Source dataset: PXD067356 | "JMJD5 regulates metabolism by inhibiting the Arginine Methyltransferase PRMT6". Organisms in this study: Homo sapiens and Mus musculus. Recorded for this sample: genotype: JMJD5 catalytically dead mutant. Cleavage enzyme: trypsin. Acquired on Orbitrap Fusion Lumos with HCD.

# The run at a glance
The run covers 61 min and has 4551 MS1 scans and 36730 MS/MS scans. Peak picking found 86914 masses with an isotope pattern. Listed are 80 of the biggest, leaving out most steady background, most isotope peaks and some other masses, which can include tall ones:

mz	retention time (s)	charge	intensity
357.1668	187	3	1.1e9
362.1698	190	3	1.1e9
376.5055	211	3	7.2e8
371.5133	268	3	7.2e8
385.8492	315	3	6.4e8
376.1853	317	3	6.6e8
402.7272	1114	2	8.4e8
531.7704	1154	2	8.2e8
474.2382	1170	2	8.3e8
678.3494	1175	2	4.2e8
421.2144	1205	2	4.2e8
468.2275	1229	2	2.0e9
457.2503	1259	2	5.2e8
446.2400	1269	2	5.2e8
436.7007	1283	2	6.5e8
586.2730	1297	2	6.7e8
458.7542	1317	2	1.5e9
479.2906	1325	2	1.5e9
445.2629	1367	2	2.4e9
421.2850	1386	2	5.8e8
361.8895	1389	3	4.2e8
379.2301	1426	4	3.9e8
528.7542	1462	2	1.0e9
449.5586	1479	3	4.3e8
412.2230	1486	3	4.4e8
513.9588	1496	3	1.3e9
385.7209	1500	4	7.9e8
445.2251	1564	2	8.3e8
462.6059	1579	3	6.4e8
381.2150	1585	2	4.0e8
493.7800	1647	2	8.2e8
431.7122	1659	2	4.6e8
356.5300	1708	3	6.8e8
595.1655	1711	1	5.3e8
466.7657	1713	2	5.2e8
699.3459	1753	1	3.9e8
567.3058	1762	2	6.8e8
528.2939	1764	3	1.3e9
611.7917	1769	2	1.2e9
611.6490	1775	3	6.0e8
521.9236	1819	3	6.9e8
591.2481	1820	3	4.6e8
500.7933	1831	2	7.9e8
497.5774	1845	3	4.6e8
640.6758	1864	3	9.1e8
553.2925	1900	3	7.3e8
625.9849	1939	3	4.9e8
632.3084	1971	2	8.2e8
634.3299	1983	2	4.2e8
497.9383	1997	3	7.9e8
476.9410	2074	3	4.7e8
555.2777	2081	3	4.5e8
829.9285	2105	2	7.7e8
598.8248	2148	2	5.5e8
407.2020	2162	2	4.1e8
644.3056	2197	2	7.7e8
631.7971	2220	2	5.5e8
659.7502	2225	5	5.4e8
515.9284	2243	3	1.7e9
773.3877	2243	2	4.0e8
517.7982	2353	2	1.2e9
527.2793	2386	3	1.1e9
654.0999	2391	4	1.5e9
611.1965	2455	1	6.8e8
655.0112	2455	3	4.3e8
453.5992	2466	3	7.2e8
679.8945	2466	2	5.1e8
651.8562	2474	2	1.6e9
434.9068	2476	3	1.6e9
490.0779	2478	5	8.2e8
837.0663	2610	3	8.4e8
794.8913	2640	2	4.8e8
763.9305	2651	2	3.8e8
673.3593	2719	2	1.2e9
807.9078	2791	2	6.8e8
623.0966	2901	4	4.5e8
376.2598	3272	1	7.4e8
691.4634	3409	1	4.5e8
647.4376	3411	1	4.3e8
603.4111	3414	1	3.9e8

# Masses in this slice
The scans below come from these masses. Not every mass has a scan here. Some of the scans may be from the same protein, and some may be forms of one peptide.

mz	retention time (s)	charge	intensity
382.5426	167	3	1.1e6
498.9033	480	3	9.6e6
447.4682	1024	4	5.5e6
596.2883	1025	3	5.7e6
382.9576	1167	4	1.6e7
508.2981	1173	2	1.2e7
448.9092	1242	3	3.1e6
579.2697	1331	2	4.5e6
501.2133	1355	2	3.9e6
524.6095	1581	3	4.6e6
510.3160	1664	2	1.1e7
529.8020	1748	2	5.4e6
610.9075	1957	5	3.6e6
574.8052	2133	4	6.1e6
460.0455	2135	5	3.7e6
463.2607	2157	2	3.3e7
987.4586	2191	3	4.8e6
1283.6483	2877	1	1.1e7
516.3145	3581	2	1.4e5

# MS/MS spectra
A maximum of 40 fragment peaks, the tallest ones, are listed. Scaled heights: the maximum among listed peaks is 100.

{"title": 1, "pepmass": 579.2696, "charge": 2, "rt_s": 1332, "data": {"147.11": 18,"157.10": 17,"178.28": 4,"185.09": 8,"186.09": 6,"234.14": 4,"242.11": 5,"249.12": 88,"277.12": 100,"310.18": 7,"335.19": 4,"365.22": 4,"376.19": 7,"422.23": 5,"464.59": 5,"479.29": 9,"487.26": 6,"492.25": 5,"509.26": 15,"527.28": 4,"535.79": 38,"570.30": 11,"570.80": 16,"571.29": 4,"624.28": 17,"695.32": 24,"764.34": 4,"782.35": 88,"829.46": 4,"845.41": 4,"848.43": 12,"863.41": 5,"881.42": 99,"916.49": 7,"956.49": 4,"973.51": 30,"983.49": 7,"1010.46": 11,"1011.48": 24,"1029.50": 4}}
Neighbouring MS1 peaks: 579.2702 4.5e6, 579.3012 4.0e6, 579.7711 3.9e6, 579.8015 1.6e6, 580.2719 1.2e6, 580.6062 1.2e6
Best hit: FEVSADSSTSK
Chance of being right: 99%
Protein: Breast cancer type 1 susceptibility protein (BRCA1, P38398)
Labelled peaks: {"147.11": "y1+", "234.14": "y2+", "335.19": "y3+", "422.23": "y4+", "509.26": "y5+", "624.28": "y6+", "695.32": "y7+", "782.35": "y8+", "881.42": "y9+", "1010.46": "y10+", "277.12": "b2+", "376.19": "b3+", "764.34": "y8-H2O+", "863.41": "y9-H2O+", "249.12": "a2+"}
Looks chimeric with: SPGSLRYSYK (2+, m/z 579.30): b2+ 185.09, b3+ 242.11, y2+ 310.18, y6+ 829.46, b8+ 848.43, y7+ 916.49, y8+ 973.51

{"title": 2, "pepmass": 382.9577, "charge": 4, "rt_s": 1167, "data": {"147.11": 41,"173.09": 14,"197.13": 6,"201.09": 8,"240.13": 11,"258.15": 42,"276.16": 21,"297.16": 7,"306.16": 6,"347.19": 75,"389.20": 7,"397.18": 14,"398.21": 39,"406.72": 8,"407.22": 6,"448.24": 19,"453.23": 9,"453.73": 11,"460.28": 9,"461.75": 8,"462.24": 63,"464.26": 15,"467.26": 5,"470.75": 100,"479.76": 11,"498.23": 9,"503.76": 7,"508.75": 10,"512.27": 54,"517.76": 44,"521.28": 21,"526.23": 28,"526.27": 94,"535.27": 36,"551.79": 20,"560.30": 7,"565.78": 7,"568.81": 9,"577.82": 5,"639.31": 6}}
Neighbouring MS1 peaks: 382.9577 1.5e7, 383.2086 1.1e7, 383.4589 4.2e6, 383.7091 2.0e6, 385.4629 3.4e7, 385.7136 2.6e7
Best hit: EEREIRQQLAEK
Chance of being right: 99%
Protein: Splicing factor 3B subunit 1 (SF3B1, O75533)
Labelled peaks: {"147.11": "y1+", "276.16": "y2+", "347.19": "y3+", "460.28": "y4+", "467.26": "y11+++", "407.22": "b6++", "535.27": "b8++", "258.15": "y2-H2O+", "397.18": "b3-H2O+", "526.23": "b4-H2O+", "639.31": "b5-H2O+", "398.21": "b6-H2O++", "462.24": "b7-H2O++", "526.27": "b8-H2O++", "173.09": "internal AE-CO", "201.09": "internal AE"}

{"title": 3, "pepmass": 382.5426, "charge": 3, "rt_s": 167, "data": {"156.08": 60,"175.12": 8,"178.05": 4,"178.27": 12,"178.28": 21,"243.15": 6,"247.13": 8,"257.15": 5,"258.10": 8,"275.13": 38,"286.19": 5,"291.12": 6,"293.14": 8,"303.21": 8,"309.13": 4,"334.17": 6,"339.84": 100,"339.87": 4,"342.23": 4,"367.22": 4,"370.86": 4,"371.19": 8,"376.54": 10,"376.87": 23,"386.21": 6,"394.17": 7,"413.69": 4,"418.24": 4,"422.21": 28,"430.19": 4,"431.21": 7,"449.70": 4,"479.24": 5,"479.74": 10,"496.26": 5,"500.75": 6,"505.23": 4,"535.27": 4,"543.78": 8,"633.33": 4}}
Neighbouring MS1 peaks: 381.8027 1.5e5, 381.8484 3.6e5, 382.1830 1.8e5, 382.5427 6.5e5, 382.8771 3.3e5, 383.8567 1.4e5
Best hit: RARESQDRK
Chance of being right: 90%
Protein: Breast cancer type 1 susceptibility protein (BRCA1, P38398)
Labelled peaks: {"303.21": "y2+", "418.24": "y3+", "633.33": "y5+", "257.15": "b4++", "422.21": "b7++", "286.19": "y2-NH3+", "367.22": "b3-NH3+", "496.26": "b4-NH3+", "413.69": "b7-NH3++", "376.54": "prec-H2O+++", "376.87": "prec-NH3+++"}

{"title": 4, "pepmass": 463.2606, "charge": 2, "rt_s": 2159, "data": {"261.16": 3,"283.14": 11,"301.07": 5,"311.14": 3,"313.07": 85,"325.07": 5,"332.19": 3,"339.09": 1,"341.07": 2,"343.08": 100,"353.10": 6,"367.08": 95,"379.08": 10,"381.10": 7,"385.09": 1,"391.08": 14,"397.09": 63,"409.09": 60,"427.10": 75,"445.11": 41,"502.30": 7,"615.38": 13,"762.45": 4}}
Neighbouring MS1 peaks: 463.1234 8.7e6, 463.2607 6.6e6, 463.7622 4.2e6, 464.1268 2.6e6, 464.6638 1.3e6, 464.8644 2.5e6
Best hit: YFLGIAGGK
Chance of being right: 90%
Protein: Breast cancer type 1 susceptibility protein (BRCA1, P38398)
Labelled peaks: {"261.16": "y3+", "332.19": "y4+", "502.30": "y6+", "615.38": "y7+", "762.45": "y8+", "311.14": "b2+", "283.14": "a2+"}

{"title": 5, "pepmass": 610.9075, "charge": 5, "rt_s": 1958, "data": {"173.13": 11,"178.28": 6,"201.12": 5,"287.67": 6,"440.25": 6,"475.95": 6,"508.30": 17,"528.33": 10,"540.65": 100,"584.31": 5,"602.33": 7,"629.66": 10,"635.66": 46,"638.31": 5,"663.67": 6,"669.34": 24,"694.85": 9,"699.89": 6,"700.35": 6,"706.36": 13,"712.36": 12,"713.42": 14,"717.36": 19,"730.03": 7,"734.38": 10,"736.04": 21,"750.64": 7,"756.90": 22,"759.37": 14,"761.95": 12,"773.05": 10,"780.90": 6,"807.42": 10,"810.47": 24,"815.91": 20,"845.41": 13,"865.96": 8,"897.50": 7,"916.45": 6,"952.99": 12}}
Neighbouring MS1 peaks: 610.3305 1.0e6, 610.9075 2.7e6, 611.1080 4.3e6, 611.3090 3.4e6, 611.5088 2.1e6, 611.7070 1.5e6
Best hit: KLSSWDQAETPGHTPSLRWDETPGRAK
Chance of being right: 90%
Protein: Splicing factor 3B subunit 1 (SF3B1, O75533)
Labelled peaks: {"528.33": "y5+", "756.90": "y13++", "807.42": "y14++", "584.31": "y15+++", "952.99": "y17++", "635.66": "y17+++", "669.34": "y18+++", "712.36": "y19+++", "736.04": "y20+++", "602.33": "b5+", "717.36": "b6+", "845.41": "b7+", "916.45": "b8+", "201.12": "y2-NH3+"}

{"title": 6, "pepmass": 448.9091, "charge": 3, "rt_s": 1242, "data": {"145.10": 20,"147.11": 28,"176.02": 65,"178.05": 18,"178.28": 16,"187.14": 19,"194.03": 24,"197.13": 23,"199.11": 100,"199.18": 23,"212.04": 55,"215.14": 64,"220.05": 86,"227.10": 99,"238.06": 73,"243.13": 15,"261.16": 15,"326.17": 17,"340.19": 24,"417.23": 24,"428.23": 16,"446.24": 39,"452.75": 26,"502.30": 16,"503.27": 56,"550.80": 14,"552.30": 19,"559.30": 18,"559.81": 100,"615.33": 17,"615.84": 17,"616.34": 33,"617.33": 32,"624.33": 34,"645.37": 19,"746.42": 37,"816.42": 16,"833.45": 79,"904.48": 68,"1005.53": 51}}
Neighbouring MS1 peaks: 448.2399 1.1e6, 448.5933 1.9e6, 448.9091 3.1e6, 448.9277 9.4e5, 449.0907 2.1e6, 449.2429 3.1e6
Best hit: PELTASTERVNK
Chance of being right: 99%
Protein: Breast cancer type 1 susceptibility protein (BRCA1, P38398)
Labelled peaks: {"147.11": "y1+", "261.16": "y2+", "645.37": "y5+", "746.42": "y6+", "833.45": "y7+", "417.23": "y7++", "904.48": "y8+", "452.75": "y8++", "1005.53": "y9+", "503.27": "y9++", "559.81": "y10++", "624.33": "y11++", "227.10": "b2+", "340.19": "b3+", "816.42": "y7-NH3+", "550.80": "y10-H2O++", "615.33": "y11-H2O++", "199.11": "a2+", "187.14": "internal LT-CO", "197.13": "internal LT-H2O", "215.14": "internal LT", "243.13": "internal EL"}

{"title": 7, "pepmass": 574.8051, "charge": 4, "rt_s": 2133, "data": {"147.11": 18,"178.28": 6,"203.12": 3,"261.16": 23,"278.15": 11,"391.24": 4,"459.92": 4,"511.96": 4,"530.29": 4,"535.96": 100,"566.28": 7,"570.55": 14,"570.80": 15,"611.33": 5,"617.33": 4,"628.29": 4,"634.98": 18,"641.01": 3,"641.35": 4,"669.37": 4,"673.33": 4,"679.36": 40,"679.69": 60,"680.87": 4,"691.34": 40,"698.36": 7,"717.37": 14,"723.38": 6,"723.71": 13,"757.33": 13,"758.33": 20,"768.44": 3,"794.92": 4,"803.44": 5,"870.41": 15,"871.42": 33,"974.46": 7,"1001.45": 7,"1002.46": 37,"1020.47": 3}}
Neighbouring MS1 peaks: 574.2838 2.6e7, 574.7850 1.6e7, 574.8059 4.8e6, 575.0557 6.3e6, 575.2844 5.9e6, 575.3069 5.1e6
Best hit: HRRTMIISPERLDPFADGGK
Chance of being right: 90%
Protein: Splicing factor 3B subunit 1 (SF3B1, O75533)
Labelled peaks: {"147.11": "y1+", "261.16": "y3+", "691.34": "y7+", "611.33": "b10++", "459.92": "b11+++", "803.44": "b13++", "535.96": "b13+++", "617.33": "b15+++", "641.01": "b16+++", "679.36": "b17+++", "698.36": "b18+++", "717.37": "b19+++", "673.33": "y7-H2O+", "680.87": "b11-NH3++", "794.92": "b13-NH3++", "570.55": "prec-NH3++++", "570.80": "prec-NH3++++ isotope", "641.35": "b16+++ isotope", "679.69": "b17+++ isotope"}

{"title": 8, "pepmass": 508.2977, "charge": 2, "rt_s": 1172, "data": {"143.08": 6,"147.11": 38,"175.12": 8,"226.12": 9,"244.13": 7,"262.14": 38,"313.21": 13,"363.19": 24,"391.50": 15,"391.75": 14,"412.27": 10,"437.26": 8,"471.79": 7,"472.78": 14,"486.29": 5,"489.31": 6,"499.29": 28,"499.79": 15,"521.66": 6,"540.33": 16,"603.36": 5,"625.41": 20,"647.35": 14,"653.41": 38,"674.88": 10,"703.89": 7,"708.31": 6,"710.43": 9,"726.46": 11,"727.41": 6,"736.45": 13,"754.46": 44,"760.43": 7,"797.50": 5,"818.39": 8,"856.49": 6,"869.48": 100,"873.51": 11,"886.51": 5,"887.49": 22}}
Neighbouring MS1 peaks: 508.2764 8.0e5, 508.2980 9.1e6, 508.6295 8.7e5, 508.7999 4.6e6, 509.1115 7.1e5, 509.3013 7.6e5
Best hit: AALRQITDK
Chance of being right: 99%
Protein: Splicing factor 3B subunit 1 (SF3B1, O75533)
Labelled peaks: {"147.11": "y1+", "262.14": "y2+", "363.19": "y3+", "760.43": "y6+", "873.51": "y7+", "437.26": "y7++", "472.78": "y8++", "143.08": "b2+", "412.27": "b4+", "540.33": "b5+", "653.41": "b6+", "754.46": "b7+", "869.48": "b8+", "244.13": "y2-H2O+", "856.49": "y7-NH3+", "736.45": "b7-H2O+", "625.41": "a6+", "726.46": "a7+", "499.29": "prec-H2O++", "499.79": "prec-NH3++"}

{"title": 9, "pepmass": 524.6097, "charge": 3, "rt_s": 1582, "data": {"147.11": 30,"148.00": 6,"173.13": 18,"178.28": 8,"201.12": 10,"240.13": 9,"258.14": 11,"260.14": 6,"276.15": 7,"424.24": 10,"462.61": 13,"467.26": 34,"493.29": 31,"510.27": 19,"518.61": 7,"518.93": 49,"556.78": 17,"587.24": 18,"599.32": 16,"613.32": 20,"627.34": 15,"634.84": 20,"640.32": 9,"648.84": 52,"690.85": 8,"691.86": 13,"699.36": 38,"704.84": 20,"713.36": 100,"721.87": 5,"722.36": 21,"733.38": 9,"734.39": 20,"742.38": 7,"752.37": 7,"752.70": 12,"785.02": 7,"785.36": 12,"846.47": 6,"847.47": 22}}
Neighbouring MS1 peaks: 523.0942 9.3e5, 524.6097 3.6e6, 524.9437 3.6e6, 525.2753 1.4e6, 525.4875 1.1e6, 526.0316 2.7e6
Best hit: (carb)-EEREIRQQLAEK
Chance of being right: 35%
Protein: Splicing factor 3B subunit 1 (SF3B1, O75533), if the peptide is right
Labelled peaks: {"147.11": "y1+", "276.15": "y2+", "493.29": "y8++", "467.26": "y11+++", "587.24": "b4+", "556.78": "b8++", "613.32": "b9++", "648.84": "b10++", "713.36": "b11++", "258.14": "y2-H2O+", "699.36": "y6-NH3+", "640.32": "b10-NH3++", "704.84": "b11-NH3++", "518.61": "prec-H2O+++", "518.93": "prec-NH3+++"}

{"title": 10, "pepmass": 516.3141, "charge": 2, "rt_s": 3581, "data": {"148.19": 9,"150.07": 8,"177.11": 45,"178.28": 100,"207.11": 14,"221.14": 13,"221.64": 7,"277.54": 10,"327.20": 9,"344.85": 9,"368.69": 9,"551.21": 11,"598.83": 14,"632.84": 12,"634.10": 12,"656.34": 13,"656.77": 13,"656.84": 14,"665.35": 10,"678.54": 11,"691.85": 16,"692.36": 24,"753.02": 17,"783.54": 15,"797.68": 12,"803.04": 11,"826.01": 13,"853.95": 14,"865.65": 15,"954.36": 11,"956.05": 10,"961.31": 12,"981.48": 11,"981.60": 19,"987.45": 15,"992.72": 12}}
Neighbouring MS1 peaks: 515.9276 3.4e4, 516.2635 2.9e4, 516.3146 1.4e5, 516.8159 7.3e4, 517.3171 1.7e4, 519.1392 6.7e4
Best hit: not identified

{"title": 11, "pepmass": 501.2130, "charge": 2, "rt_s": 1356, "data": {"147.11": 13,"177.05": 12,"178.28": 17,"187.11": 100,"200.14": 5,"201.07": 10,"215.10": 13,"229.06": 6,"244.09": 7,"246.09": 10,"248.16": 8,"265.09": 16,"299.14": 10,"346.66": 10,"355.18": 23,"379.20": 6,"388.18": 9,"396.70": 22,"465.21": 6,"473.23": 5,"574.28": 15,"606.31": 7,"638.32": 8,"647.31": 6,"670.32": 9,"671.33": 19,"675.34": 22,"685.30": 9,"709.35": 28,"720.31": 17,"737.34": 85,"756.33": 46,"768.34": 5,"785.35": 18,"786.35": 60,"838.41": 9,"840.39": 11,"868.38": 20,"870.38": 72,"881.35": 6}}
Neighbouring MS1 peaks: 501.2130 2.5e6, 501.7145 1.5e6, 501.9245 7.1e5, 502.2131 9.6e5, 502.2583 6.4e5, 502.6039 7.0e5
Best hit: MNARTYMD
Chance of being right: 99%
Protein: Splicing factor 3B subunit 1 (SF3B1, O75533)
Labelled peaks: {"265.09": "y2+", "685.30": "y5+", "756.33": "y6+", "870.38": "y7+", "246.09": "b2+", "473.23": "b4+", "574.28": "b5+", "737.34": "b6+", "868.38": "b7+", "229.06": "b2-NH3+", "720.31": "b6-NH3+", "709.35": "a6+", "840.39": "a7+"}

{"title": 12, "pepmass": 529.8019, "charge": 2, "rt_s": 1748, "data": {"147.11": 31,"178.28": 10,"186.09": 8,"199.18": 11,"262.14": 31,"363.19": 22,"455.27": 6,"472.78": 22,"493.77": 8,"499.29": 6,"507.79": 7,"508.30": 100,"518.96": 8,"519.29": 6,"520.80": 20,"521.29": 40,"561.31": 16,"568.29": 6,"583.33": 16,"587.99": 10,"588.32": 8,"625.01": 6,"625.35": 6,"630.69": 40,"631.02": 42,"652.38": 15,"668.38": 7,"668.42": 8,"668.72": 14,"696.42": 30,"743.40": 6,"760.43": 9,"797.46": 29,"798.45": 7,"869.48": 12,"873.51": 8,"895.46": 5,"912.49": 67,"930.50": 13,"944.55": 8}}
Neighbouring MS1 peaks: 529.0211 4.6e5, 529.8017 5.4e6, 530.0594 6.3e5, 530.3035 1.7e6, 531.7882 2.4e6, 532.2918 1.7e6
Against scan 8, this peptide measures about 43.01 Da heavier. Recurring here: that scan's y1+, y2+, y3+, y6+, y7+ and y8++. Moved by the same mass: that scan's b2+ to 186.09, b4+ to 455.27, b5+ to 583.33, b6+ to 696.42, b7+ to 797.46.
Best hit: (carb)-AALRQITDK
Chance of being right: 90%
Protein: Splicing factor 3B subunit 1 (SF3B1, O75533)
Labelled peaks: {"147.11": "y1+", "262.14": "y2+", "363.19": "y3+", "760.43": "y6+", "873.51": "y7+", "944.55": "y8+", "472.78": "y8++", "186.09": "b2+", "455.27": "b4+", "583.33": "b5+", "696.42": "b6+", "797.46": "b7+", "912.49": "b8+", "743.40": "y6-NH3+", "895.46": "b8-NH3+", "668.42": "a6+", "520.80": "prec-H2O++", "521.29": "prec-NH3++"}

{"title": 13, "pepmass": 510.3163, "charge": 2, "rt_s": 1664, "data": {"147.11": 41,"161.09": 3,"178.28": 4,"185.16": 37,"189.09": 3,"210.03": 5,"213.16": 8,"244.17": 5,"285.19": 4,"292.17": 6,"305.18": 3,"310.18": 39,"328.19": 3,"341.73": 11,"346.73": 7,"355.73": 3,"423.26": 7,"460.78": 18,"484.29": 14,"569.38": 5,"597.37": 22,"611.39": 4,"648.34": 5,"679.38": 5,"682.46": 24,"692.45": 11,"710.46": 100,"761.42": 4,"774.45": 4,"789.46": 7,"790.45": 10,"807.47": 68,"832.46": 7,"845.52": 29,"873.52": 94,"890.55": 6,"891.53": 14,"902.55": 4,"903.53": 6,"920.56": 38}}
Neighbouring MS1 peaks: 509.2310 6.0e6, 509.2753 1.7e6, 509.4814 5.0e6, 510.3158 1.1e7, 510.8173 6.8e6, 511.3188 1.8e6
Best hit: VIDRILYK
Chance of being right: 99%
Protein: Splicing factor 3B subunit 1 (SF3B1, O75533)
Labelled peaks: {"147.11": "y1+", "310.18": "y2+", "423.26": "y3+", "692.45": "y5+", "346.73": "y5++", "807.47": "y6+", "920.56": "y7+", "460.78": "y7++", "213.16": "b2+", "328.19": "b3+", "484.29": "b4+", "597.37": "b5+", "710.46": "b6+", "355.73": "b6++", "873.52": "b7+", "292.17": "y2-H2O+", "789.46": "y6-H2O+", "790.45": "y6-NH3+", "902.55": "y7-H2O+", "903.53": "y7-NH3+", "185.16": "a2+", "569.38": "a5+", "682.46": "a6+", "845.52": "a7+"}

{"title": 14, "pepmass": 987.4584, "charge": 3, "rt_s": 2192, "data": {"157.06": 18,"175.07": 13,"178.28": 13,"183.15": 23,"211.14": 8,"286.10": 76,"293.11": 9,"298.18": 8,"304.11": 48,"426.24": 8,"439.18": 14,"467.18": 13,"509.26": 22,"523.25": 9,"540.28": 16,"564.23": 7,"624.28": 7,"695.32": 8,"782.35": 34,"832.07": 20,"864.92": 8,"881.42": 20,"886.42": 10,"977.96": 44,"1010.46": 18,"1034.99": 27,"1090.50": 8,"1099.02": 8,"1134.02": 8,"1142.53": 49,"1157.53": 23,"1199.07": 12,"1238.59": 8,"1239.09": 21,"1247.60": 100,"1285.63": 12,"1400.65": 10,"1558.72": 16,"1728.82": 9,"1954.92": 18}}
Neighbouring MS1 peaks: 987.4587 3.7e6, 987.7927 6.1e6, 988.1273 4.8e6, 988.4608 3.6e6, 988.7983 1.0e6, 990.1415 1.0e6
Against scan 1, the neutral mass is about 1802.83 Da heavier. The peaks in common include that scan's y5+, y6+, y7+, y8+, y9+ and y10+.
Best hit: SSEYPISQNPEGLSADKFEVSADSSTSK
Chance of being right: 99%
Protein: Breast cancer type 1 susceptibility protein (BRCA1, P38398)
Labelled peaks: {"509.26": "y5+", "624.28": "y6+", "695.32": "y7+", "782.35": "y8+", "881.42": "y9+", "1010.46": "y10+", "1157.53": "y11+", "1285.63": "y12+", "1400.65": "y13+", "1558.72": "y15+", "1728.82": "y17+", "864.92": "y17++", "1954.92": "y19+", "977.96": "y19++", "1034.99": "y20++", "1099.02": "y21++", "1142.53": "y22++", "1199.07": "y23++", "1247.60": "y24++", "886.42": "y25+++", "175.07": "b2+", "304.11": "b3+", "467.18": "b4+", "564.23": "b5+", "1090.50": "y21-NH3++", "1134.02": "y22-NH3++", "1238.59": "y24-H2O++", "1239.09": "y24-NH3++", "157.06": "b2-H2O+", "286.10": "b3-H2O+", "439.18": "a4+", "183.15": "internal PI-CO", "211.14": "internal PI", "293.11": "internal EY", "298.18": "internal PIS", "426.24": "internal PISQ", "540.28": "internal PISQN"}

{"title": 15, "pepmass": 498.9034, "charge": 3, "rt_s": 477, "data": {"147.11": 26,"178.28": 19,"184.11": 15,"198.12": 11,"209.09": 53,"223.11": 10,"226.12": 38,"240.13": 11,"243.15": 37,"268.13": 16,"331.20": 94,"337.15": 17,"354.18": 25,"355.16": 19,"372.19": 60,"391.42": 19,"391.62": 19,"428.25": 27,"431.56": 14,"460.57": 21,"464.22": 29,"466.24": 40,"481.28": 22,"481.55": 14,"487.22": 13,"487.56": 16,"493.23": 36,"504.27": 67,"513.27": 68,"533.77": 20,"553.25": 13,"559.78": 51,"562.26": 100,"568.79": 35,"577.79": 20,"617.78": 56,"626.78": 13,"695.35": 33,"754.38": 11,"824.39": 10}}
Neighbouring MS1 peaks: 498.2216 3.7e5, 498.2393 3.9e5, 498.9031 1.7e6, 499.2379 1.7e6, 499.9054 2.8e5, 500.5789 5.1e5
Best hit: NKEPGVERSS(ph)PSK
Chance of being right: 70%
Also possible: NKEPGVERS(ph)SPSK (20%)
Localization is not certain.
Protein: Breast cancer type 1 susceptibility protein (BRCA1, P38398)
Labelled peaks (first sequence): {"147.11": "y1+", "331.20": "y3+", "562.26": "y10++", "626.78": "y11++", "243.15": "b2+", "372.19": "b3+", "513.27": "y10-H3PO4++", "553.25": "y10-H2O++", "577.79": "y11-H3PO4++", "617.78": "y11-H2O++", "226.12": "b2-NH3+", "354.18": "b3-H2O+", "355.16": "b3-NH3+", "533.77": "b10-H3PO4++", "466.24": "prec-H3PO4+++", "493.23": "prec-NH3+++"}

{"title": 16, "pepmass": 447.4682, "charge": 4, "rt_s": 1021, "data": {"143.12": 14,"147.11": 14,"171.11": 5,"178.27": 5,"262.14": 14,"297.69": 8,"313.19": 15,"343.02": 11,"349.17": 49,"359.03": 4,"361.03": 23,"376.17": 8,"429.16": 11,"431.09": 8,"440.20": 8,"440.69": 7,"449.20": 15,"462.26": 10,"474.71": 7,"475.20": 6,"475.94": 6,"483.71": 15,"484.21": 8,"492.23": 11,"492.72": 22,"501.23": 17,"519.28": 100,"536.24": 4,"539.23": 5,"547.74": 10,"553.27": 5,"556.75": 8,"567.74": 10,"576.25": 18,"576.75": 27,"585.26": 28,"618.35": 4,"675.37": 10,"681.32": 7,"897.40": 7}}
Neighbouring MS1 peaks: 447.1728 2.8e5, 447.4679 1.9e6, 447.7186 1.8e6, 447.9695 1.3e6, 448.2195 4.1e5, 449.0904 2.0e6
Best hit: QMRHQSESQGVGLSDK
Chance of being right: 99%
Protein: Breast cancer type 1 susceptibility protein (BRCA1, P38398)
Labelled peaks: {"147.11": "y1+", "262.14": "y2+", "349.17": "y3+", "462.26": "y4+", "519.28": "y5+", "618.35": "y6+", "675.37": "y7+", "553.27": "b4+", "681.32": "b5+", "897.40": "b7+", "449.20": "b7++", "492.72": "b8++", "556.75": "b9++", "585.26": "b10++", "536.24": "b4-NH3+", "376.17": "b6-NH3++", "440.20": "b7-H2O++", "440.69": "b7-NH3++", "483.71": "b8-H2O++", "484.21": "b8-NH3++", "547.74": "b9-H2O++", "576.25": "b10-H2O++", "576.75": "b10-NH3++", "143.12": "internal GL-CO", "171.11": "internal GL"}

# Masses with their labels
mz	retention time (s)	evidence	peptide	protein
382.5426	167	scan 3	RARESQDRK	BRCA1
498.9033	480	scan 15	NKEPGVERSS(ph)PSK (site uncertain)	BRCA1
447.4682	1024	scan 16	QMRHQSESQGVGLSDK	BRCA1
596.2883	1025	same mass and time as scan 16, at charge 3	QMRHQSESQGVGLSDK	BRCA1
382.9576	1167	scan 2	EEREIRQQLAEK	SF3B1
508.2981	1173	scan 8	AALRQITDK	SF3B1
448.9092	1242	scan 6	PELTASTERVNK	BRCA1
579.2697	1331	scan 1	FEVSADSSTSK	BRCA1
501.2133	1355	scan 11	MNARTYMD	SF3B1
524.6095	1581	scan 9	(carb)-EEREIRQQLAEK (only a guess)	SF3B1, if the peptide is right
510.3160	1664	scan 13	VIDRILYK	SF3B1
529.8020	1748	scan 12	(carb)-AALRQITDK	SF3B1
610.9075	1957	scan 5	KLSSWDQAETPGHTPSLRWDETPGRAK	SF3B1
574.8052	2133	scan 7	HRRTMIISPERLDPFADGGK	SF3B1
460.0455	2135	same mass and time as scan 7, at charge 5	HRRTMIISPERLDPFADGGK	SF3B1
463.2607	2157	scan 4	YFLGIAGGK	BRCA1
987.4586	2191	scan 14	SSEYPISQNPEGLSADKFEVSADSSTSK	BRCA1
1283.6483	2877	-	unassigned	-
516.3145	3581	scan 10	unassigned	-

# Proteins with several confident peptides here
- Scans 1, 3, 4, 6, 14, 15 and 16: 7 peptides of Breast cancer type 1 susceptibility protein (BRCA1, P38398). These scans cover residues 1323-1338, 1460-1500, 1637-1648, 1703-1711 and 1751-1759 of its 1863 residues.
- Scans 2, 5, 7, 8, 11, 12 and 13: 6 peptides of Splicing factor 3B subunit 1 (SF3B1, O75533). These scans cover residues 122-141, 147-154, 164-175, 214-240, 514-522 and 555-562 of its 1304 residues. Scan 9 may belong here too.